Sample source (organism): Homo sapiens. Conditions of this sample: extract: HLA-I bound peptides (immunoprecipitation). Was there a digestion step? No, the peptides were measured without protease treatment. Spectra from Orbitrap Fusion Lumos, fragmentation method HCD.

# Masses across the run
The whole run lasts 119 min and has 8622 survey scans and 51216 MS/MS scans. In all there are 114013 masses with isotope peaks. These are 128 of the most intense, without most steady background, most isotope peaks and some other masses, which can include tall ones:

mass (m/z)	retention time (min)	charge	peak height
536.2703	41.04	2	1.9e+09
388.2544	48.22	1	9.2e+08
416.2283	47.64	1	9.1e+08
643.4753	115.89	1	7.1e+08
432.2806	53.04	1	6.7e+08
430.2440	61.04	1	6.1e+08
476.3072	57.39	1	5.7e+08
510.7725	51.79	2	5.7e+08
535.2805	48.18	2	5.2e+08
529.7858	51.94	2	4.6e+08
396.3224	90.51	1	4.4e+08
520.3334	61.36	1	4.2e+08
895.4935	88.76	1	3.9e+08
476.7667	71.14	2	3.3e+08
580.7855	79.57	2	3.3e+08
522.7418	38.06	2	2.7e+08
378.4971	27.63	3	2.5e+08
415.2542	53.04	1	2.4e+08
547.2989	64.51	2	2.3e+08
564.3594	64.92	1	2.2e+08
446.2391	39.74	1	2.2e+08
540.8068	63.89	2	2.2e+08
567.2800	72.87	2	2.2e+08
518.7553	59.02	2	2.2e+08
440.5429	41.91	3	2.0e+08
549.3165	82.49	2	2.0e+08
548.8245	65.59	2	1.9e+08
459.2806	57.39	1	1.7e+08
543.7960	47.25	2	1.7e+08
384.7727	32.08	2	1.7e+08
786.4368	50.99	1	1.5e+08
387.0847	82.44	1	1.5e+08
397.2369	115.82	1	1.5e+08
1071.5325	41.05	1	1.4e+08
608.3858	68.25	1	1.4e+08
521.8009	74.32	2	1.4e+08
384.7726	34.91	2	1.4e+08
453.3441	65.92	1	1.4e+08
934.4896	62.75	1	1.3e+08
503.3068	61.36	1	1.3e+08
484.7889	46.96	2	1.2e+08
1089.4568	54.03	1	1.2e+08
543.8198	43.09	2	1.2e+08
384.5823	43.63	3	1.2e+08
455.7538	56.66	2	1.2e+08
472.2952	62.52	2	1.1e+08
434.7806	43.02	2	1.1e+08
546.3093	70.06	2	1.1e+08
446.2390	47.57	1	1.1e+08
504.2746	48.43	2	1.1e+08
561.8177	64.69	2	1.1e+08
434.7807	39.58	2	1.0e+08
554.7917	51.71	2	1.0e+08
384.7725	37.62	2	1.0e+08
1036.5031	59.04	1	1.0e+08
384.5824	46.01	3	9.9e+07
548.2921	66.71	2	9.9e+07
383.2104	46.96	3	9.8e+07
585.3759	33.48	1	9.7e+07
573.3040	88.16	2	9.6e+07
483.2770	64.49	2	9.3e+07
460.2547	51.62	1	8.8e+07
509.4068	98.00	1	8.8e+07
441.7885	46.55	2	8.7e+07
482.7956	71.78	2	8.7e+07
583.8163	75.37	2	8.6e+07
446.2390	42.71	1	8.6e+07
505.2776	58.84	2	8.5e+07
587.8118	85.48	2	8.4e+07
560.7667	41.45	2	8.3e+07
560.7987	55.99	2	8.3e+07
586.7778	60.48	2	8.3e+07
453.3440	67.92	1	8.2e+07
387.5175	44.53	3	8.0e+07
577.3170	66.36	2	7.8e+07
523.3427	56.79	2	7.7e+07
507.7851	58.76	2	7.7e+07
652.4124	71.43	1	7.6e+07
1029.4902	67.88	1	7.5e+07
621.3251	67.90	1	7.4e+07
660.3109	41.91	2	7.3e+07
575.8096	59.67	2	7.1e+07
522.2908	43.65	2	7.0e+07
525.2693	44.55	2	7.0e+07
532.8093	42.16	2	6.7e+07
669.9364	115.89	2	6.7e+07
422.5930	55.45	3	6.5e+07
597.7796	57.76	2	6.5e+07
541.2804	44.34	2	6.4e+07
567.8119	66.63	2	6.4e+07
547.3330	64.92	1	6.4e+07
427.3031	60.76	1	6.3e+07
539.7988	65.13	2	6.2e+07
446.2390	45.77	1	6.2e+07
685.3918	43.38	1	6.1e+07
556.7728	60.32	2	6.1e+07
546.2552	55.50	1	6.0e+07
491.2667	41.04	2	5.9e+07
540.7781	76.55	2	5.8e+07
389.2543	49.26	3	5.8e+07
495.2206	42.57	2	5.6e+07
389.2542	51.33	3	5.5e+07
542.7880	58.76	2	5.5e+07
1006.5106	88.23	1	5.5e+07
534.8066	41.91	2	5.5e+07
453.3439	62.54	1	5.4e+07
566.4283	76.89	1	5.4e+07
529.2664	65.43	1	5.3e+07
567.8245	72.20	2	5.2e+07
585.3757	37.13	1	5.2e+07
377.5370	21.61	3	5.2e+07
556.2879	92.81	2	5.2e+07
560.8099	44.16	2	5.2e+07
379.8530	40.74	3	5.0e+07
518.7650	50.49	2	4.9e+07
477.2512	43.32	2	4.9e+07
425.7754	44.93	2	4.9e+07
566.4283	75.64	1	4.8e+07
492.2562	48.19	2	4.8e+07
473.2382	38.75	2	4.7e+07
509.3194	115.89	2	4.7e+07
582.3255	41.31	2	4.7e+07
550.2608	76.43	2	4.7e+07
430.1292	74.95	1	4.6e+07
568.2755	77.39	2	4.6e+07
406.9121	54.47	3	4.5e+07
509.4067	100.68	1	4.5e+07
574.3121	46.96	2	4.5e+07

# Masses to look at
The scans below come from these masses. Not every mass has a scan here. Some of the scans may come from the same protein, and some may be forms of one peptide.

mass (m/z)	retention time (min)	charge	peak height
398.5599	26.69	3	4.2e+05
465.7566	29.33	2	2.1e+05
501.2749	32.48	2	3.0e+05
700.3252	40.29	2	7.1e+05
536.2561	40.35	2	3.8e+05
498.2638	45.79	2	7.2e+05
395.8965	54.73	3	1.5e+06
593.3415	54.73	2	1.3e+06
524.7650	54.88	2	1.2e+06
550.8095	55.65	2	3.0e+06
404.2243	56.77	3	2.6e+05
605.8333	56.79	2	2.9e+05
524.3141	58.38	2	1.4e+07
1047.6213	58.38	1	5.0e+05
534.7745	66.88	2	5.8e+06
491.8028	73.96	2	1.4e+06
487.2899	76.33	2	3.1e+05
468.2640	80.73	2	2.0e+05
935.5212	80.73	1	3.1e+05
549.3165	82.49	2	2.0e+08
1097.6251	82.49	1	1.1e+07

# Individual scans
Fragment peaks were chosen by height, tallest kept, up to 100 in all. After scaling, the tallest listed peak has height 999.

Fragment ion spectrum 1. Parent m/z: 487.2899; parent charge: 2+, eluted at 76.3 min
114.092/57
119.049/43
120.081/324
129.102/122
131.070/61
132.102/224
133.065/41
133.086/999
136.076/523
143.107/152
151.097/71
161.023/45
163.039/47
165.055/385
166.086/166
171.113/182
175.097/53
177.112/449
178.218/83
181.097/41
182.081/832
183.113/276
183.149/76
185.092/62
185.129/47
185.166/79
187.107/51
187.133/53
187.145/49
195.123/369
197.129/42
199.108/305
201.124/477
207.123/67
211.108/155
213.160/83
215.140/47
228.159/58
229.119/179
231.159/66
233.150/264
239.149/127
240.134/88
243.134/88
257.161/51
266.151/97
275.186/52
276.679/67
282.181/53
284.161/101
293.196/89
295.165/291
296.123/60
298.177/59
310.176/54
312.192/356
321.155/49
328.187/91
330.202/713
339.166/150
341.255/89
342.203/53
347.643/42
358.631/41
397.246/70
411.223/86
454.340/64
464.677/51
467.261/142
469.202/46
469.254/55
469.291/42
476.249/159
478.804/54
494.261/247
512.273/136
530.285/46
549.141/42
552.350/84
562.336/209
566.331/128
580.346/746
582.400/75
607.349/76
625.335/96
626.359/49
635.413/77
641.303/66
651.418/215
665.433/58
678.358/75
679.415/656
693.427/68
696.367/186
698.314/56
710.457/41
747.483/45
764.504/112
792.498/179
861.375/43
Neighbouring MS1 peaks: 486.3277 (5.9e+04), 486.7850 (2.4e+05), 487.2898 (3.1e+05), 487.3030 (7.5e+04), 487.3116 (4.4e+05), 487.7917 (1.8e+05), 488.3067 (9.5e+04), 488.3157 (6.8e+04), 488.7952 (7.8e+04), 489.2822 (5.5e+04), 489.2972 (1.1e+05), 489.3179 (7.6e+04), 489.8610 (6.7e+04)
Ion assignments: immonium Y = 136.076, y1 = 182.081, a2 = 183.113, b2 = 211.108, y2 = 295.165, b3-H2O = 321.155, b3 = 339.166, int. KIV = 341.255, int. KIVL = 454.340, b4 = 467.261, a5 = 552.350, b5-H2O = 562.336, b5 = 580.346, y5 = 635.413, a6 = 651.418, b6 = 679.415, a7 = 764.504, b7 = 792.498
Possible identities: {"[Gln->pyro-Glu]-QVQKIVLY": "very strong, 99%"}
Protein: Clathrin heavy chain 1 (CLTC, Q00610)

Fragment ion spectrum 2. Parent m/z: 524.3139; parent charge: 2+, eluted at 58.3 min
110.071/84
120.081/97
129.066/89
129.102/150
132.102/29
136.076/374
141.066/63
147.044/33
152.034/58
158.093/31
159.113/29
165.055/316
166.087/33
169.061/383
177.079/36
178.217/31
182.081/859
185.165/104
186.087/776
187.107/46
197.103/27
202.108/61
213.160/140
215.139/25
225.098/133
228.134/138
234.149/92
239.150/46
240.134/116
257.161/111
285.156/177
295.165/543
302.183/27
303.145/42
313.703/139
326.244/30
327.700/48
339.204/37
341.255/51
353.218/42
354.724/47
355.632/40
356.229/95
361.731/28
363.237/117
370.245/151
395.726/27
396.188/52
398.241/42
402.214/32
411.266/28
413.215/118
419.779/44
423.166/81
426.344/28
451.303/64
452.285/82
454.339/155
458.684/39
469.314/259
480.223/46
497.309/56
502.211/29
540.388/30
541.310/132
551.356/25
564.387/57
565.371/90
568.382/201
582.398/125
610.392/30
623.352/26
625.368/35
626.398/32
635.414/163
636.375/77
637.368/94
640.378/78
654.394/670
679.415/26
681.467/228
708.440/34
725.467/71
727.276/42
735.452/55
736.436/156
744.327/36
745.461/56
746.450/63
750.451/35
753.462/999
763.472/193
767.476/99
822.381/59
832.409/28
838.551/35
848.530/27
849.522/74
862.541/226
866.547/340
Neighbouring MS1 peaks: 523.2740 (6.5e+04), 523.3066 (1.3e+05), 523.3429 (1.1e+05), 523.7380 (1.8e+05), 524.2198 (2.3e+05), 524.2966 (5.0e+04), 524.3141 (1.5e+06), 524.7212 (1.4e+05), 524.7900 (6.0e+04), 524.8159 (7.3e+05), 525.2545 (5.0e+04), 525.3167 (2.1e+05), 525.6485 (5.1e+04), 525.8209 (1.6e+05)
Compared with scan 1, the neutral mass is about 74.05 Da heavier. Recurring here: scan 1's y1, y2 and y5. Moved by the same mass: that scan's b2 to 285.156 (b3 here), b3 to 413.215 (b4 here), b4 to 541.310 (b5 here), b5 to 654.394 (b6 here), b6 to 753.462 (b7 here).
Ion assignments: immonium Y = 136.076, a2 = 158.093, b2-NH3 = 169.061, y1 = 182.081, int. IV-CO = 185.165, b2 = 186.087, int. IV = 213.160, int. QV = 228.134, a3 = 257.161, b3 = 285.156, y2 = 295.165, int. IVL = 326.244, b6^2+ = 327.700, int. KIV = 341.255, int. VQK = 356.229, int. QKI = 370.245, b4-NH3 = 396.188, b4 = 413.215, int. KIVL = 454.339, int. VQKI = 469.314, b5 = 541.310, a6 = 626.398, y5 = 635.414, b6-NH3 = 637.368, b6 = 654.394, a7 = 725.467, b7-H2O = 735.452, b7-NH3 = 736.436, y6-NH3 = 746.450, b7 = 753.462, y6 = 763.472, a8 = 838.551, b8-H2O = 848.530, b8-NH3 = 849.522, y7 = 862.541, b8 = 866.547
Possible identities: {"GQVQKIVLY": "very strong, 99%"}
Protein: Clathrin heavy chain 1 (CLTC, Q00610)

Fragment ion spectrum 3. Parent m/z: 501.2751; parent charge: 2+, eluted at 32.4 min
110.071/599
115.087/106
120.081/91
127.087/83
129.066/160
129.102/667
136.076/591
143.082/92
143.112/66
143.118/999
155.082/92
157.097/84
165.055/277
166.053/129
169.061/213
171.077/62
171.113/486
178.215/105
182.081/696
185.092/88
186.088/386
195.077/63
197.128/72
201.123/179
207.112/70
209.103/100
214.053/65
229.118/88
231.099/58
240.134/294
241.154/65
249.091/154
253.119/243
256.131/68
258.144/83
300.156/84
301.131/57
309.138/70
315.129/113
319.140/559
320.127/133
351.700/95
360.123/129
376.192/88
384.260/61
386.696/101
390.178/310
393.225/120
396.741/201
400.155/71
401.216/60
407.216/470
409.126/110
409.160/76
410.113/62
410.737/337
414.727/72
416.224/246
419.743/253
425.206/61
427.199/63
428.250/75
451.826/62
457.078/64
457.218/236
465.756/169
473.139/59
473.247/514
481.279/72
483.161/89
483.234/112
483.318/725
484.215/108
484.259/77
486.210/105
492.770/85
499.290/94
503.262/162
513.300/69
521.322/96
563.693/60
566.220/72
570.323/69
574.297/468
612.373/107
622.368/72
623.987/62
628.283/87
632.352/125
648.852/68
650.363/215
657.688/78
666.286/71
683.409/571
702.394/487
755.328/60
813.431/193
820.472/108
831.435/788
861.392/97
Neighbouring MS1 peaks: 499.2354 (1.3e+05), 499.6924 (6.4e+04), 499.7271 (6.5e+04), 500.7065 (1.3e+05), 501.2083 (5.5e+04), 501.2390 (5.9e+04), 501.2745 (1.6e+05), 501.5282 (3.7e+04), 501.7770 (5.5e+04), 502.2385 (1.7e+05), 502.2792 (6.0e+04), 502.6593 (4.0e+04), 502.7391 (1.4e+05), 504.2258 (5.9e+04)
Ion assignments: immonium H = 110.071, immonium Y = 136.076, a2 = 143.118, b2 = 171.113, y1 = 182.081, int. VE-CO = 201.123, int. AH = 209.103, int. VE = 229.118, int. EK-H2O = 240.134, int. EK = 258.144, b3 = 300.156, y2-H2O = 301.131, y2 = 319.140, y6^2+ = 351.700, int. KAIA = 384.260, y3 = 390.178, int. AIAH = 393.225, y7-H2O^2+ = 407.216, b8^2+ = 410.737, y7^2+ = 416.224, b4 = 428.250, y8^2+ = 465.756, b5-H2O = 481.279, b5 = 499.290, y4 = 503.262, y5 = 574.297, b6 = 612.373, b7 = 683.409, y6 = 702.394, y7-H2O = 813.431, b8 = 820.472, y7 = 831.435
Possible identities: {"AVEKAIAHY": "very strong, 99%"}
Protein: Guanylate-binding protein 2 (GBP2, P32456)

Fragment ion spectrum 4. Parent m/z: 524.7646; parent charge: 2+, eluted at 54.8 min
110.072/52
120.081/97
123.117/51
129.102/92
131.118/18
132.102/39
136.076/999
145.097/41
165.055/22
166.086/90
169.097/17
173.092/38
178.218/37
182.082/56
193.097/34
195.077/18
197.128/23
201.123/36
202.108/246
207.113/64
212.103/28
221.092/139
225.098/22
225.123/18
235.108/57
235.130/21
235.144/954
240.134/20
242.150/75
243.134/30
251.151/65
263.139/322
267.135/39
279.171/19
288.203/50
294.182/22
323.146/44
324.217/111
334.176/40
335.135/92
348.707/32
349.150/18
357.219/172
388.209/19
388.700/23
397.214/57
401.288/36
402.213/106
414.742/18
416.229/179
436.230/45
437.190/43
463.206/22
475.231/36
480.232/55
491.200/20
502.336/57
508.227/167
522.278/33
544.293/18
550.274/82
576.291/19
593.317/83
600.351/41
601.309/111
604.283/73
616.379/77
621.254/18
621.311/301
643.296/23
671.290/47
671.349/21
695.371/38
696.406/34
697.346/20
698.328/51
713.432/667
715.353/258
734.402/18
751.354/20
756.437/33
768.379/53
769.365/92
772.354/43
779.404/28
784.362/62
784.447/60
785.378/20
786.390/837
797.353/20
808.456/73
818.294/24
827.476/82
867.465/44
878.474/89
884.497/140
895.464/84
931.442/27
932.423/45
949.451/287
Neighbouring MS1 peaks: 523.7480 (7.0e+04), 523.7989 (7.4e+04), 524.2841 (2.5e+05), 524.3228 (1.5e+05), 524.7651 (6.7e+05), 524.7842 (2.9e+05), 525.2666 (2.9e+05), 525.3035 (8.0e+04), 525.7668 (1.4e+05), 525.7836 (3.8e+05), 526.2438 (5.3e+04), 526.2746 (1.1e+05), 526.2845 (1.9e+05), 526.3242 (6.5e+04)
Ion assignments: immonium H = 110.072, immonium F = 120.081, immonium Y = 136.076, y1 = 166.086, int. YA-CO = 207.113, int. YA = 235.108, a2 = 235.144, int. HL = 251.151, b2 = 263.139, y2 = 279.171, int. GQH = 323.146, b3 = 334.176, int. YAN = 349.150, y3 = 416.229, int. GQHL = 436.230, int. NGQH = 437.190, y8^2+ = 475.231, y4 = 544.293, y5 = 601.309, y6-NH3 = 698.328, y6 = 715.353, y7-NH3 = 769.365, y7 = 786.390, y8-NH3 = 932.423, y8 = 949.451
Possible identities: {"VYANGQHLF": "very strong, 99%"}
Protein: Galectin-4 (LGALS4, P56470)

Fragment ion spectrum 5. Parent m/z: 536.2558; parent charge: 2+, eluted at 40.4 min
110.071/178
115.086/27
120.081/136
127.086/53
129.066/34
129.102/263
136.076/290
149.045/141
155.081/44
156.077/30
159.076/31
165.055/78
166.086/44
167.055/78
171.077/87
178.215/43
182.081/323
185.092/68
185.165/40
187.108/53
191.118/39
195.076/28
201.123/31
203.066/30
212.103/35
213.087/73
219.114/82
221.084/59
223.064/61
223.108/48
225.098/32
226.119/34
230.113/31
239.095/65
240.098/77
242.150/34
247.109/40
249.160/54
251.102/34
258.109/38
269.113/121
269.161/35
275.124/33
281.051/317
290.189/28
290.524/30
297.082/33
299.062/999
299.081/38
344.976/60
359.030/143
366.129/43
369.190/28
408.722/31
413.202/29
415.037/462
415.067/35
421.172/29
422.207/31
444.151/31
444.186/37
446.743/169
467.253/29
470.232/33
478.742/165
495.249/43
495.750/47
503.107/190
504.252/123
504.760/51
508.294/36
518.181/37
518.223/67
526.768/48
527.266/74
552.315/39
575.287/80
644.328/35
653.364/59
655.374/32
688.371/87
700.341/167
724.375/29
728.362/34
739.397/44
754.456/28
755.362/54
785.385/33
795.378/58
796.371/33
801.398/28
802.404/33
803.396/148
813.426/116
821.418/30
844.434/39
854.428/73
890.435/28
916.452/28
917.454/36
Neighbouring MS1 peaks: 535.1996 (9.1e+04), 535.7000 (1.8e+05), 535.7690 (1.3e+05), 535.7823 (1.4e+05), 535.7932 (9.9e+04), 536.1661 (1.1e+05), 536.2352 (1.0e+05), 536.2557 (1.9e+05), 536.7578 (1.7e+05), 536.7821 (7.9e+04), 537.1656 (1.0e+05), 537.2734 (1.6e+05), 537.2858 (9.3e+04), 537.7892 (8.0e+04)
Ion assignments: immonium Y = 136.076, y1 = 182.081, a2 = 219.114, b2 = 247.109, y2-H2O = 251.102, y2 = 269.113, y3-H2O = 366.129, y7^2+ = 413.202, b4 = 504.252, b5 = 575.287, b6 = 688.371, b7-CH4SO = 739.397, b7-H2O = 785.385, b7 = 803.396, b8 = 890.435
Possible identities: {"M[Oxidation]VKEAIDSY": "very strong, 99%"}
Protein: Clathrin heavy chain 1 (CLTC, Q00610)

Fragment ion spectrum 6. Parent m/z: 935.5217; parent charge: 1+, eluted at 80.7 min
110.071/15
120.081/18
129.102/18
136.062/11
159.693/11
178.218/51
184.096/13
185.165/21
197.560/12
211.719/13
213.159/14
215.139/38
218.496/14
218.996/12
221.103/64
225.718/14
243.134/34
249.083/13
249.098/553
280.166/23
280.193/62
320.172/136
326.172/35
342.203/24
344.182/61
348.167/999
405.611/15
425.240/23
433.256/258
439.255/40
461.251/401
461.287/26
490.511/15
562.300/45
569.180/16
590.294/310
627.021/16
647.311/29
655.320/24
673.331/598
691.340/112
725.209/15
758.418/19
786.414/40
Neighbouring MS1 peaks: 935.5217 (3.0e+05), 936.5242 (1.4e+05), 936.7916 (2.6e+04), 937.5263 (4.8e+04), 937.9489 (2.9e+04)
Ion assignments: immonium H = 110.071, int. VI-CO = 185.165, int. VI = 213.159, int. TL = 215.139, a2 = 221.103, int. IE = 243.134, b2 = 249.098, a3 = 320.172, int. IET-H2O = 326.172, int. VIE = 342.203, int. IET = 344.182, b3 = 348.167, a4 = 433.256, b4 = 461.251, a5 = 562.300, b5 = 590.294, b6-H2O = 673.331, b6 = 691.340, b7-H2O = 786.414
Possible identities: {"[Gln->pyro-Glu]-QHVIETLI": "very strong, 99%"}
Protein: T-complex protein 1 subunit epsilon (CCT5, P48643)

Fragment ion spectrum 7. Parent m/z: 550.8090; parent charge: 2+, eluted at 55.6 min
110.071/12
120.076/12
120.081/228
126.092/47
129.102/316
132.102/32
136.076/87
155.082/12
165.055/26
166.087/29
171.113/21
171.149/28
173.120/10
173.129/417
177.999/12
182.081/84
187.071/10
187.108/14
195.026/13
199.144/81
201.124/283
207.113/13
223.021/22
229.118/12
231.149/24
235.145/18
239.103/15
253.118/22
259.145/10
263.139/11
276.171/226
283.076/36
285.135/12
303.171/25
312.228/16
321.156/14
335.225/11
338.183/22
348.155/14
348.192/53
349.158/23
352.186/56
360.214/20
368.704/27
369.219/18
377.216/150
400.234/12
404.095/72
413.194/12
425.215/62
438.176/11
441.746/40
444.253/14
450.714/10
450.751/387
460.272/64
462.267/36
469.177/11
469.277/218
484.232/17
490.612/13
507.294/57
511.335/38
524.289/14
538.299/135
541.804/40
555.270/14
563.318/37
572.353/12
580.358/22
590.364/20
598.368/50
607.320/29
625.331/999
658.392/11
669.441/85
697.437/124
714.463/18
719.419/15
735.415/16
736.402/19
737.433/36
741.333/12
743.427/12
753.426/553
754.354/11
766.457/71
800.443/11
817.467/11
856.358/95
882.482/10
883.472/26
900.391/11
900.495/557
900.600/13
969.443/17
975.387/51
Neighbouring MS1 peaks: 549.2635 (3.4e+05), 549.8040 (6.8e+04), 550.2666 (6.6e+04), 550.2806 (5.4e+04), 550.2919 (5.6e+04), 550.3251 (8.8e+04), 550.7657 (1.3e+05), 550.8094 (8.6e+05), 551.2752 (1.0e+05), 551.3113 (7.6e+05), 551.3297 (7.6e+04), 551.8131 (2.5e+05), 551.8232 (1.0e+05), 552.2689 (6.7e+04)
Ion assignments: immonium F = 120.081, immonium Y = 136.076, a2 = 173.129, y1 = 182.081, b2 = 201.124, int. FK = 276.171, y2-NH3 = 321.156, y2 = 338.183, b3 = 348.192, y6-NH3^2+ = 368.704, y6^2+ = 377.216, y3 = 425.215, y7-H2O^2+ = 441.746, y7^2+ = 450.751, b8^2+ = 460.272, y8^2+ = 507.294, y4 = 538.299, precursor-H2O^2+ = 541.804, b5 = 563.318, y5-H2O = 607.320, y5 = 625.331, b6-H2O = 658.392, y6-H2O = 735.415, y6-NH3 = 736.402, y6 = 753.426, y7-H2O = 882.482, y7-NH3 = 883.472, y7 = 900.495
Possible identities: {"SLFKSLSRY": "very strong, 99%"}
Protein: Clathrin heavy chain 1 (CLTC, Q00610)

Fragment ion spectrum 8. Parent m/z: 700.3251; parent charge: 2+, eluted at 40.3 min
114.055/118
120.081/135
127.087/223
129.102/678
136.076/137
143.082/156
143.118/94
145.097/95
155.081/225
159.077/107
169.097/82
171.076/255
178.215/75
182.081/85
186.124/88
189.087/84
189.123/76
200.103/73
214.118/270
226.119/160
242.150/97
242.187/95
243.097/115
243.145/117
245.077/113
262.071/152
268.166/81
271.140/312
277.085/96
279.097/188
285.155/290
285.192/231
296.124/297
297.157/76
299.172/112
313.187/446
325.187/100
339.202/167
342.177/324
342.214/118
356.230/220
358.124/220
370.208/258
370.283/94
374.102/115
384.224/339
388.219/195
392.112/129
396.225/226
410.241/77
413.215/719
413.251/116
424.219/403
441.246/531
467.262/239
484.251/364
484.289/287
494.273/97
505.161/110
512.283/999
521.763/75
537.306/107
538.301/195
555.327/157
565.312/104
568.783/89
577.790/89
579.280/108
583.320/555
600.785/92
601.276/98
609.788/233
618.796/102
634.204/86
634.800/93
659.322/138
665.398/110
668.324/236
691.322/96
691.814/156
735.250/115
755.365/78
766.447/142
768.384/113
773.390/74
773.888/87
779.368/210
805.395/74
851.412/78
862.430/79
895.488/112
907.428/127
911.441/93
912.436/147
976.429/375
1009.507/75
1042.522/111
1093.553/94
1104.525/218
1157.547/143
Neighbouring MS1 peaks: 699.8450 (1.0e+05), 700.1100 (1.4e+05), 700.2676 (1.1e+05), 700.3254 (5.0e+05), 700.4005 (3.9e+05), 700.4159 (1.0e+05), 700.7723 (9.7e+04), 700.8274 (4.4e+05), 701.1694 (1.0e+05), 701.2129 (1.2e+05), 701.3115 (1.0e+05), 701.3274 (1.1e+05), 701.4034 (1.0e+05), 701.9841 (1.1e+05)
Ion assignments: b1 = 114.055, immonium Y = 136.076, y1 = 182.081, b2 = 243.097, y2-NH3 = 279.097, y2 = 296.124, int. IKN = 356.230, b3 = 358.124, int. KIK = 370.283, int. EDM[Oxidation]-H2O = 374.102, int. EDM[Oxidation] = 392.112, y3 = 424.219, b4 = 505.161, y8^2+ = 521.763, y4 = 537.306, y9^2+ = 579.280, b10-H2O^2+ = 600.785, b10-NH3^2+ = 601.276, b10^2+ = 609.788, b5 = 634.204, y10-H2O^2+ = 634.800, y5 = 665.398, precursor-CH4SO^2+ = 668.324, precursor-H2O^2+ = 691.322, precursor-NH3^2+ = 691.814, b6 = 735.250, y6 = 766.447, y7 = 895.488, b8-CH4SO = 912.436, b8 = 976.429, y8 = 1042.522, y9-CH4SO = 1093.553, b9 = 1104.525, y9 = 1157.547
Possible identities: {"[Acetyl]-AEDM[Oxidation]ETKIKNY": "very strong, 99%"}
Protein: Cytochrome c oxidase subunit 6B1 (COX6B1, P14854)

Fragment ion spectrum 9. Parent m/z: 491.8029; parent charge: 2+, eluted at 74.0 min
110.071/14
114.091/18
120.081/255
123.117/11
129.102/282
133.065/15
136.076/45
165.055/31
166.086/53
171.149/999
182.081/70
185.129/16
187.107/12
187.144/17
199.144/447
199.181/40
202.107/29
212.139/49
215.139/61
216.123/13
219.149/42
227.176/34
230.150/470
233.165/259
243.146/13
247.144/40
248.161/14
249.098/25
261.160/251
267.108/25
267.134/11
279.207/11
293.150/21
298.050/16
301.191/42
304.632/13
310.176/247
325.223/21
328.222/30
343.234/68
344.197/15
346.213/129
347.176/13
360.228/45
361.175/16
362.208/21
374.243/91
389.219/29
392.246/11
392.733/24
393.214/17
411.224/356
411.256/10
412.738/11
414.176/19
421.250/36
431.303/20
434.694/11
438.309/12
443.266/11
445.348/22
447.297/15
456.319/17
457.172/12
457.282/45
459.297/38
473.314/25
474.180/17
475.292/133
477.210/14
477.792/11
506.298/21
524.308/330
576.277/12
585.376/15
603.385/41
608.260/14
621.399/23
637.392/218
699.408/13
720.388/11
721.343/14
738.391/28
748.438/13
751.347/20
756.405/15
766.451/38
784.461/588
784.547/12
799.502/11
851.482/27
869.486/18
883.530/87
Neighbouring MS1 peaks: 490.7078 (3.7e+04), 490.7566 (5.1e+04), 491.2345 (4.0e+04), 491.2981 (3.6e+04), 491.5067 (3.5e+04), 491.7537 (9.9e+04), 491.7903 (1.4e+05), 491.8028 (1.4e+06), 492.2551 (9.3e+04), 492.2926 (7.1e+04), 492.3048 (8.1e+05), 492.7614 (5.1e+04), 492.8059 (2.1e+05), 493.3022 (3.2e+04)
Ion assignments: immonium F = 120.081, immonium Y = 136.076, a2 = 171.149, y1 = 182.081, int. IT-CO = 187.144, b2 = 199.144, int. LI-CO = 199.181, int. TK-H2O = 212.139, int. IT = 215.139, int. VF-CO = 219.149, int. LI = 227.176, int. TK = 230.150, int. FL-CO = 233.165, int. VF = 247.144, int. FL = 261.160, y2-NH3 = 293.150, y2 = 310.176, int. ITK-H2O = 325.223, int. LIT = 328.222, int. ITK = 343.234, b3 = 346.213, int. VFL = 360.228, int. FLI = 374.243, y6^2+ = 392.733, y3-H2O = 393.214, y3 = 411.224, a4 = 431.303, int. LITK = 456.319, b4 = 459.297, int. VFLI = 473.314, int. FLIT = 475.292, y4-H2O = 506.298, y4 = 524.308, y5 = 637.392, y6-H2O = 766.451, y6 = 784.461, y7 = 883.530
Possible identities: {"VVFLITKY": "very strong, 99%"}
Protein: Clathrin heavy chain 1 (CLTC, Q00610)

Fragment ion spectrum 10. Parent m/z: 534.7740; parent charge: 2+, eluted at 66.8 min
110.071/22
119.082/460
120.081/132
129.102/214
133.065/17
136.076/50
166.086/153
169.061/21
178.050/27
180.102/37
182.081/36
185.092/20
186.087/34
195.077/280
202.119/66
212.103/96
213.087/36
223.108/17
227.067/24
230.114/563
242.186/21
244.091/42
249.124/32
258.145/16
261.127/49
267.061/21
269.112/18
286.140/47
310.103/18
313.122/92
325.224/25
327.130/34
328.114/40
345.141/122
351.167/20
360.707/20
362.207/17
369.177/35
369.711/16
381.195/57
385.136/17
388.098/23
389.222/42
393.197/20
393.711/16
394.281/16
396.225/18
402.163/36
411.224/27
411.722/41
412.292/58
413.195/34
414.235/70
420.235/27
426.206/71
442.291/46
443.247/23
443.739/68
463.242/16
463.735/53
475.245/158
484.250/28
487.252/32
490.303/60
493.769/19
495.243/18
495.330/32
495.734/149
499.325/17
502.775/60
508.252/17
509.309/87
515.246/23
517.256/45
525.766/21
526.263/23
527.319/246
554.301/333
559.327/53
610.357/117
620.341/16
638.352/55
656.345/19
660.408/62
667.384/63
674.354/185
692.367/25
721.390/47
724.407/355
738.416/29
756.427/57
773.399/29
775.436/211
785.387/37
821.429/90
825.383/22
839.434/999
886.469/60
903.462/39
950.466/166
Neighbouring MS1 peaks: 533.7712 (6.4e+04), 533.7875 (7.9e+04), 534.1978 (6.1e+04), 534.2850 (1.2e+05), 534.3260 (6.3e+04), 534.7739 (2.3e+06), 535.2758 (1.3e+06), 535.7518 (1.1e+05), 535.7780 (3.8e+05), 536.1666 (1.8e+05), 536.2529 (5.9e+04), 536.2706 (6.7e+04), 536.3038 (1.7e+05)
Ion assignments: immonium F = 120.081, y1 = 166.086, a2 = 202.119, b2-H2O = 212.103, b2-NH3 = 213.087, b2 = 230.114, int. IK = 242.186, int. QD = 244.091, y2-CH4SO = 249.124, int. LM[Oxidation] = 261.127, int. DGI = 286.140, y2 = 313.122, b3-H2O = 327.130, b3-NH3 = 328.114, b3 = 345.141, y3-CH4SO = 362.207, b7-H2O^2+ = 369.711, b4-NH3 = 385.136, int. KLM[Oxidation] = 389.222, b4 = 402.163, int. GIKL = 412.292, int. DGIK = 414.235, y3 = 426.206, y8-H2O^2+ = 475.245, y8^2+ = 484.250, a5 = 487.252, y4-CH4SO = 490.303, precursor-CH4SO^2+ = 502.775, b5 = 515.246, precursor-H2O^2+ = 525.766, precursor-NH3^2+ = 526.263, y4 = 554.301, y6-CH4SO = 660.408, y5 = 667.384, y6 = 724.407, b7-H2O = 738.416, b7 = 756.427, y7-CH4SO = 775.436, y7-H2O = 821.429, y7 = 839.434, b8 = 903.462, y8-NH3 = 950.466
Possible identities: {"TQDGIKLM[Oxidation]F": "very strong, 99%"}
Protein: Phagosome assembly factor 1 (PHAF1, Q9BSU1)

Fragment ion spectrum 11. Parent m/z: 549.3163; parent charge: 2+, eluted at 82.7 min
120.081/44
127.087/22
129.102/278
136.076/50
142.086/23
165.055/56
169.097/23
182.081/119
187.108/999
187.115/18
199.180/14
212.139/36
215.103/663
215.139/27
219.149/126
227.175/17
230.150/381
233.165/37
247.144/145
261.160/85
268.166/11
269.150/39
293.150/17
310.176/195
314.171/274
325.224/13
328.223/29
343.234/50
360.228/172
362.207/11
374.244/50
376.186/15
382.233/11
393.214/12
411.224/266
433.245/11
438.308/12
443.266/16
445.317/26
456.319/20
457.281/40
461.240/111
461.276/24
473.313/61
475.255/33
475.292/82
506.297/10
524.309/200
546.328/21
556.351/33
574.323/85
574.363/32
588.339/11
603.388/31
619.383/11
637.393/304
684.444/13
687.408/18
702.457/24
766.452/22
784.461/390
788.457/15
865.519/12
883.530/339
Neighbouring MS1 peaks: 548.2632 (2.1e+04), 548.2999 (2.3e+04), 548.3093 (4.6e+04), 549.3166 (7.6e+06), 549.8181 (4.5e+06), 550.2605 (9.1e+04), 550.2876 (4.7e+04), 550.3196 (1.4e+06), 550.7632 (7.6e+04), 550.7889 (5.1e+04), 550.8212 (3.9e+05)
Against scan 9, the neutral mass is about 115.03 Da heavier. Shared peaks include that scan's y1, y2, y3, y4, y5, y6 and y7. Shifted by that mass: scan 9's b2 to 314.171 (b3 here), b3 to 461.240 (b4 here), b4 to 574.323 (b5 here).
Ion assignments: immonium F = 120.081, immonium Y = 136.076, y1 = 182.081, a2 = 187.108, int. LI-CO = 199.180, int. TK-H2O = 212.139, b2 = 215.103, int. IT = 215.139, int. VF-CO = 219.149, int. LI = 227.175, int. TK = 230.150, int. FL-CO = 233.165, int. VF = 247.144, int. FL = 261.160, y2-NH3 = 293.150, y2 = 310.176, b3 = 314.171, int. ITK-H2O = 325.224, int. LIT = 328.223, int. ITK = 343.234, int. VFL = 360.228, int. FLI = 374.244, y3-H2O = 393.214, y3 = 411.224, a4 = 433.245, int. LITK = 456.319, b4 = 461.240, int. VFLI = 473.313, int. FLIT = 475.292, y4-H2O = 506.297, y4 = 524.309, a5 = 546.328, b5 = 574.323, y5-H2O = 619.383, y5 = 637.393, b6 = 687.408, y6-H2O = 766.452, y6 = 784.461, b7 = 788.457, y7-H2O = 865.519, y7 = 883.530
Possible identities: {"DVVFLITKY": "very strong, 99%"}
Protein: Clathrin heavy chain 1 (CLTC, Q00610)

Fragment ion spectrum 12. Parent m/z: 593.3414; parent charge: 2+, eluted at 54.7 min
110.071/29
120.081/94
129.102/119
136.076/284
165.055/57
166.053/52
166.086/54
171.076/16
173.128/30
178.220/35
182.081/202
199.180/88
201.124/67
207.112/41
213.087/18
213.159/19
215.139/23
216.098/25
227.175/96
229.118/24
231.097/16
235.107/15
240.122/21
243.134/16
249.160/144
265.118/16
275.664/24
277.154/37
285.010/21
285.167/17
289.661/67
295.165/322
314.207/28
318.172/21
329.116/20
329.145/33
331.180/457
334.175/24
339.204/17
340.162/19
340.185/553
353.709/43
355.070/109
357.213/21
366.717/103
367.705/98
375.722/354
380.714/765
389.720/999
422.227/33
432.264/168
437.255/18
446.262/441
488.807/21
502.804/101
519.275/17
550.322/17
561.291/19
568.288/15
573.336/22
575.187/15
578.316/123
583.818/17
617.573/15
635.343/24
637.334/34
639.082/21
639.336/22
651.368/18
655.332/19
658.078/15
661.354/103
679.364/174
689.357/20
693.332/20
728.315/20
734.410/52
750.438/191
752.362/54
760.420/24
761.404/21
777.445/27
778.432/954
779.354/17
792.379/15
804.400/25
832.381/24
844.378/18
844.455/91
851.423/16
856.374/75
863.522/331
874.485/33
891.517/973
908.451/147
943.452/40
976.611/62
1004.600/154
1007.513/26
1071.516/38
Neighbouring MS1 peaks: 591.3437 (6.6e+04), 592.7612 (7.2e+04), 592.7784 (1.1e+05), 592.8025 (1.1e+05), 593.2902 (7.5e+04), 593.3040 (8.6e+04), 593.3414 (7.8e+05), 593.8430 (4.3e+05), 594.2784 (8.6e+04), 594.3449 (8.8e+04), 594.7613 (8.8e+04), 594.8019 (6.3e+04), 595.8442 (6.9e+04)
Ion assignments: immonium H = 110.071, immonium Y = 136.076, int. VT-CO = 173.128, y1 = 182.081, int. IL-CO = 199.180, int. VT = 201.124, int. VI = 213.159, int. IL = 227.175, y2-H2O = 277.154, b2 = 285.167, b5^2+ = 289.661, y2 = 295.165, int. TVI = 314.207, b6-H2O^2+ = 331.180, b6^2+ = 340.185, int. GVTV = 357.213, b7-H2O^2+ = 380.714, b7^2+ = 389.720, b3 = 422.227, b8-H2O^2+ = 437.255, b8^2+ = 446.262, b9^2+ = 502.804, a5 = 550.322, b5-NH3 = 561.291, b5 = 578.316, a6 = 651.368, b6-H2O = 661.354, b6 = 679.364, a7 = 750.438, b7-H2O = 760.420, b7-NH3 = 761.404, b7 = 778.432, a8 = 863.522, b8-NH3 = 874.485, b8 = 891.517, a9 = 976.611, b9 = 1004.600
Possible identities: {"RQHGVTVILY": "very strong, 99%"}
Protein: Long-chain fatty acid transport protein 5 (SLC27A5, Q9Y2P5)

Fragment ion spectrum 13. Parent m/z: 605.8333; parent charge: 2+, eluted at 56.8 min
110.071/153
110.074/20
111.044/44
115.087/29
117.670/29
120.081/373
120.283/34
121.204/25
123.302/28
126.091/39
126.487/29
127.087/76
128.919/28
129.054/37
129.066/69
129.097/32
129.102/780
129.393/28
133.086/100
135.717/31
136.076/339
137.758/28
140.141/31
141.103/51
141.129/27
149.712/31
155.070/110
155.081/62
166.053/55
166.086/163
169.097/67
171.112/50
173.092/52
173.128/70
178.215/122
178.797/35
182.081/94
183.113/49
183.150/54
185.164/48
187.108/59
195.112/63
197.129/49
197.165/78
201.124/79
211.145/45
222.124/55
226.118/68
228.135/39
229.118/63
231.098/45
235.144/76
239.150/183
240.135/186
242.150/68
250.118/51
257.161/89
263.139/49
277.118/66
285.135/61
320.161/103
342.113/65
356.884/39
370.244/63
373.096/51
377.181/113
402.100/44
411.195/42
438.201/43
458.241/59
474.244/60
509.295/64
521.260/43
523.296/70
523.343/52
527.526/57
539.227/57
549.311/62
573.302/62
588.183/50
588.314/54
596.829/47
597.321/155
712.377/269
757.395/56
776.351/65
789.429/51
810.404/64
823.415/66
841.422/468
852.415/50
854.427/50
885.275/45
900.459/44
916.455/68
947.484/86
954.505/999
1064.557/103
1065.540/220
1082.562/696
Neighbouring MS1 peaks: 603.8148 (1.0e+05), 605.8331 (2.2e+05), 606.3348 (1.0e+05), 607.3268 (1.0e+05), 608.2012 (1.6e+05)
Ion assignments: immonium F = 120.081, immonium Y = 136.076, y1 = 166.086, int. NL = 228.135, b2-H2O = 239.150, b2-NH3 = 240.135, int. QI = 242.150, b2 = 257.161, b3 = 370.244, b7-NH3^2+ = 458.241, b8^2+ = 523.296, y4 = 549.311, precursor-H2O^2+ = 596.829, precursor-NH3^2+ = 597.321, y5 = 712.377, y6-H2O = 823.415, y6 = 841.422, y7 = 954.505, y8-H2O = 1064.557, y8-NH3 = 1065.540, y8 = 1082.562
Possible identities: {"KQIEYRNLF": "very strong, 99%"}
Protein: Deoxynucleoside triphosphate triphosphohydrolase SAMHD1 (SAMHD1, Q9Y3Z3)

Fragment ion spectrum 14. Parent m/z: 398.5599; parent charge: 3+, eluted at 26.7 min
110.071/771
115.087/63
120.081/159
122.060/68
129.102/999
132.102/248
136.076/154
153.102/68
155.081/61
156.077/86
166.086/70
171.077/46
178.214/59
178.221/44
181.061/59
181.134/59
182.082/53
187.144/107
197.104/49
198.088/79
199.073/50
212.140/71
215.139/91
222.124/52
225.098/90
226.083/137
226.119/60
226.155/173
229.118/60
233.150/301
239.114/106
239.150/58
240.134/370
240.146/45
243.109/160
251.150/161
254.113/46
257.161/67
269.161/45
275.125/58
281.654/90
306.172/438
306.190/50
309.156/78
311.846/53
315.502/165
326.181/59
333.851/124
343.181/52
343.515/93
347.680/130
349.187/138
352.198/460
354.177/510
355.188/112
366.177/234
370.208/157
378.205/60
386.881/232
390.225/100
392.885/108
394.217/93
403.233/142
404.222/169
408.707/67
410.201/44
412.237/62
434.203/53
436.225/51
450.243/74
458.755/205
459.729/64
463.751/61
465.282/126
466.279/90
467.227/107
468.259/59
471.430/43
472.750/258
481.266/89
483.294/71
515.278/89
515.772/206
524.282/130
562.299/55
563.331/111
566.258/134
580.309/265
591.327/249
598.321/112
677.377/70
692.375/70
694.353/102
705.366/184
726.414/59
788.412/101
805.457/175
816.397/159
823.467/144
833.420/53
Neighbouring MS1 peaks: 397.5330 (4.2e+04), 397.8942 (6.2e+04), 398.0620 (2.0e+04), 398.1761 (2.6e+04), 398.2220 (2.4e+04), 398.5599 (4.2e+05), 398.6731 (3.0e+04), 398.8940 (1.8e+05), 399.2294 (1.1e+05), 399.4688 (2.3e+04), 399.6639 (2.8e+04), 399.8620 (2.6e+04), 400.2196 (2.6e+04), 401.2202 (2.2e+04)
Ion assignments: immonium H = 110.071, b2-H2O^2+ = 120.081, y1 = 132.102, y2-H2O = 215.139, b4-NH3^2+ = 226.119, int. PK = 226.155, int. DI = 229.118, y2 = 233.150, int. HT = 239.114, b2-H2O = 239.150, b2-NH3 = 240.134, int. QN = 243.109, int. IH = 251.150, b2 = 257.161, b6-NH3^2+ = 347.680, y3-H2O = 352.198, b3-NH3 = 354.177, int. DIH = 366.177, y3 = 370.208, precursor-NH3^3+ = 392.885, y7-H2O^2+ = 403.233, b7-NH3^2+ = 404.222, y7^2+ = 412.237, b4-H2O = 450.243, y4-H2O = 465.282, int. DIHT = 467.227, b4 = 468.259, b8-NH3^2+ = 472.750, b8^2+ = 481.266, y4 = 483.294, y9-H2O^2+ = 524.282, y5-H2O = 580.309, int. PKDIH = 591.327, y5 = 598.321, int. PKDIHT = 692.375, b6-NH3 = 694.353, y6 = 726.414, y7-H2O = 805.457, y7 = 823.467
Possible identities: {"KQNPKDIHTL": "very strong, 99%"}
Protein: Signal recognition particle subunit SRP72 (SRP72, O76094)

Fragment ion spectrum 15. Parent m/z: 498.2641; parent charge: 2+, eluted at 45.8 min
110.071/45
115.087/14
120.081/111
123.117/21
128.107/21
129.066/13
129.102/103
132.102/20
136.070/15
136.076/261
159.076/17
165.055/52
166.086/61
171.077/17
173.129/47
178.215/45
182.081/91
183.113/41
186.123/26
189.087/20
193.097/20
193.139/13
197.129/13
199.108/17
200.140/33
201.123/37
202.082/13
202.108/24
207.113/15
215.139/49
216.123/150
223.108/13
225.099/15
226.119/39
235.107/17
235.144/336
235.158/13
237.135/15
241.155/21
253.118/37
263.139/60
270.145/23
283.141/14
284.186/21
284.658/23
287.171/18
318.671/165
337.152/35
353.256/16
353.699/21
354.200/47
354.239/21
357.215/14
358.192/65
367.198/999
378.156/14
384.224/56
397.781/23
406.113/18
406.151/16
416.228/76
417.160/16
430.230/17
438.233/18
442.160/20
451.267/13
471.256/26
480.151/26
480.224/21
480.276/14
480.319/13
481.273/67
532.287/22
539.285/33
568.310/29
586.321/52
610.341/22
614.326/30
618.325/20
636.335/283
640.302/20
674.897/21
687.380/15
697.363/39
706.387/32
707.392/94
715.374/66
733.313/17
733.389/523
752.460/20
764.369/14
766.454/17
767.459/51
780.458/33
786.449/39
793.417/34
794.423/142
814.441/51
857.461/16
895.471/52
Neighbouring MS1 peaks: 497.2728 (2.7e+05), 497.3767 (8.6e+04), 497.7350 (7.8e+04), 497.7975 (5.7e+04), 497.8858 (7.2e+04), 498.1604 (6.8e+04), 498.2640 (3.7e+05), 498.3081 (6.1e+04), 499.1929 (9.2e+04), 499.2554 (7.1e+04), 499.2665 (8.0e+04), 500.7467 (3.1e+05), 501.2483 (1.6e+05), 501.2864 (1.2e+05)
Ion assignments: immonium F = 120.081, immonium Y = 136.076, int. TG = 159.076, y1 = 166.086, int. GK = 186.123, int. VP = 197.129, int. PT = 199.108, y2-H2O = 235.107, a2 = 235.144, y2 = 253.118, b2 = 263.139, y5^2+ = 270.145, int. TGK = 287.171, y6^2+ = 318.671, y7-H2O^2+ = 358.192, y7^2+ = 367.198, int. PTGK = 384.224, y4 = 438.233, int. PTGKS = 471.256, int. PPTGK = 481.273, y5 = 539.285, int. PPTGKS = 568.310, y6-H2O = 618.325, y6 = 636.335, y7-H2O = 715.374, y7 = 733.389, y8-H2O = 814.441
Possible identities: {"YVPPTGKSF": "very strong, 99%"}
Protein: Galectin-4 (LGALS4, P56470)

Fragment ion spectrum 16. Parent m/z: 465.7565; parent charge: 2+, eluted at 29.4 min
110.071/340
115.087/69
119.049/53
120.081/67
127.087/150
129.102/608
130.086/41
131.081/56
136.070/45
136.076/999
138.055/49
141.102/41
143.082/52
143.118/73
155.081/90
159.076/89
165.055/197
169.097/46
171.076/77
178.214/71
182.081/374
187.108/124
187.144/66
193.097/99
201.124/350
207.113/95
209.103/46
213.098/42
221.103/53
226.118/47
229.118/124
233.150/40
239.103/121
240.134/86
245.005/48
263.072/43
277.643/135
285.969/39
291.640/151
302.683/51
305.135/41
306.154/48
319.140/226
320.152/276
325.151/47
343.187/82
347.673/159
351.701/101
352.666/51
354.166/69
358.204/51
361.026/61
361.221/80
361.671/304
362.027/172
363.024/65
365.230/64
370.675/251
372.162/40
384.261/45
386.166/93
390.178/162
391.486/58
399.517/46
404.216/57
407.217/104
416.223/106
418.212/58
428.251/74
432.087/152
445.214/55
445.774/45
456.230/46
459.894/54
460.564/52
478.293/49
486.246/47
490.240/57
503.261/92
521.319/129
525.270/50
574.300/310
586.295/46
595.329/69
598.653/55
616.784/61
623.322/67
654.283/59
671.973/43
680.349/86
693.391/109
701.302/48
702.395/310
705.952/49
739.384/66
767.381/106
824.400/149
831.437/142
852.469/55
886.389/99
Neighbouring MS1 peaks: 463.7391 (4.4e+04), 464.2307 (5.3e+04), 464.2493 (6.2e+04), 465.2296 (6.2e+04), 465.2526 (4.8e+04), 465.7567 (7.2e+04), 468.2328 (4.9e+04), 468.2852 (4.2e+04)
Relative to scan 3, this peptide measures about 71.04 Da lighter. The peaks in common include scan 3's y2, y3, y4, y5, y6, y6^2+, y7 and y7^2+. Shifted by that mass: scan 3's b3 to 229.118 (b2 here), b5 to 428.251 (b4 here).
Ion assignments: immonium H = 110.071, immonium Y = 136.076, y1 = 182.081, a2 = 201.124, b2 = 229.118, y2 = 319.140, y6-NH3^2+ = 343.187, y6^2+ = 351.701, int. KAIA = 384.261, y3 = 390.178, y7-H2O^2+ = 407.217, y7^2+ = 416.223, b4 = 428.251, y4 = 503.261, y5 = 574.300, y6 = 702.395, y7 = 831.437
Possible identities: {"VEKAIAHY": "very strong, 99%"}
Protein: Guanylate-binding protein 2 (GBP2, P32456)

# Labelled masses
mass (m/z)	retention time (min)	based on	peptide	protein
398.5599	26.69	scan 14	KQNPKDIHTL	SRP72
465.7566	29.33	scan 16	VEKAIAHY	GBP2
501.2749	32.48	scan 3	AVEKAIAHY	GBP2
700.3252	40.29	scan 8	[Acetyl]-AEDM[Oxidation]ETKIKNY	COX6B1
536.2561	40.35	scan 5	M[Oxidation]VKEAIDSY	CLTC
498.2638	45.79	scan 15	YVPPTGKSF	LGALS4
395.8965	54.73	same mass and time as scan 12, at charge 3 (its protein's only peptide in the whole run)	RQHGVTVILY	SLC27A5 (rests on one peptide)
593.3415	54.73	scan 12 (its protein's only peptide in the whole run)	RQHGVTVILY	SLC27A5 (rests on one peptide)
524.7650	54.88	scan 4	VYANGQHLF	LGALS4
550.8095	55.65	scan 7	SLFKSLSRY	CLTC
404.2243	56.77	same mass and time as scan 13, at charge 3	KQIEYRNLF	SAMHD1
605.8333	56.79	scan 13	KQIEYRNLF	SAMHD1
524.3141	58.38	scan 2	GQVQKIVLY	CLTC
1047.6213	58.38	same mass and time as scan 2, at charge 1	GQVQKIVLY	CLTC
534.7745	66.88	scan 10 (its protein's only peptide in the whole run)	TQDGIKLM[Oxidation]F	PHAF1 (rests on one peptide)
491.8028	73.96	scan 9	VVFLITKY	CLTC
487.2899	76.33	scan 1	[Gln->pyro-Glu]-QVQKIVLY	CLTC
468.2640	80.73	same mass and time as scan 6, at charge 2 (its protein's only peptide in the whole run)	[Gln->pyro-Glu]-QHVIETLI	CCT5 (rests on one peptide)
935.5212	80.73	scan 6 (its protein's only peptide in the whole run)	[Gln->pyro-Glu]-QHVIETLI	CCT5 (rests on one peptide)
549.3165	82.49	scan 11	DVVFLITKY	CLTC
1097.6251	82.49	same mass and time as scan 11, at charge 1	DVVFLITKY	CLTC

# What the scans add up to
- Scans 1, 2, 5, 7, 9 and 11: 6 peptides of Clathrin heavy chain 1 (CLTC, Q00610). These scans cover residues 271-279, 496-504, 938-946 and 1120-1128 of its 1675 residues.
- Scans 3 and 16: 2 peptides of Guanylate-binding protein 2 (GBP2, P32456). These scans cover residues 325-333 of its 591 residues.
- Scans 4 and 15: 2 peptides of Galectin-4 (LGALS4, P56470). These scans cover residues 213-221 and 287-295 of its 323 residues.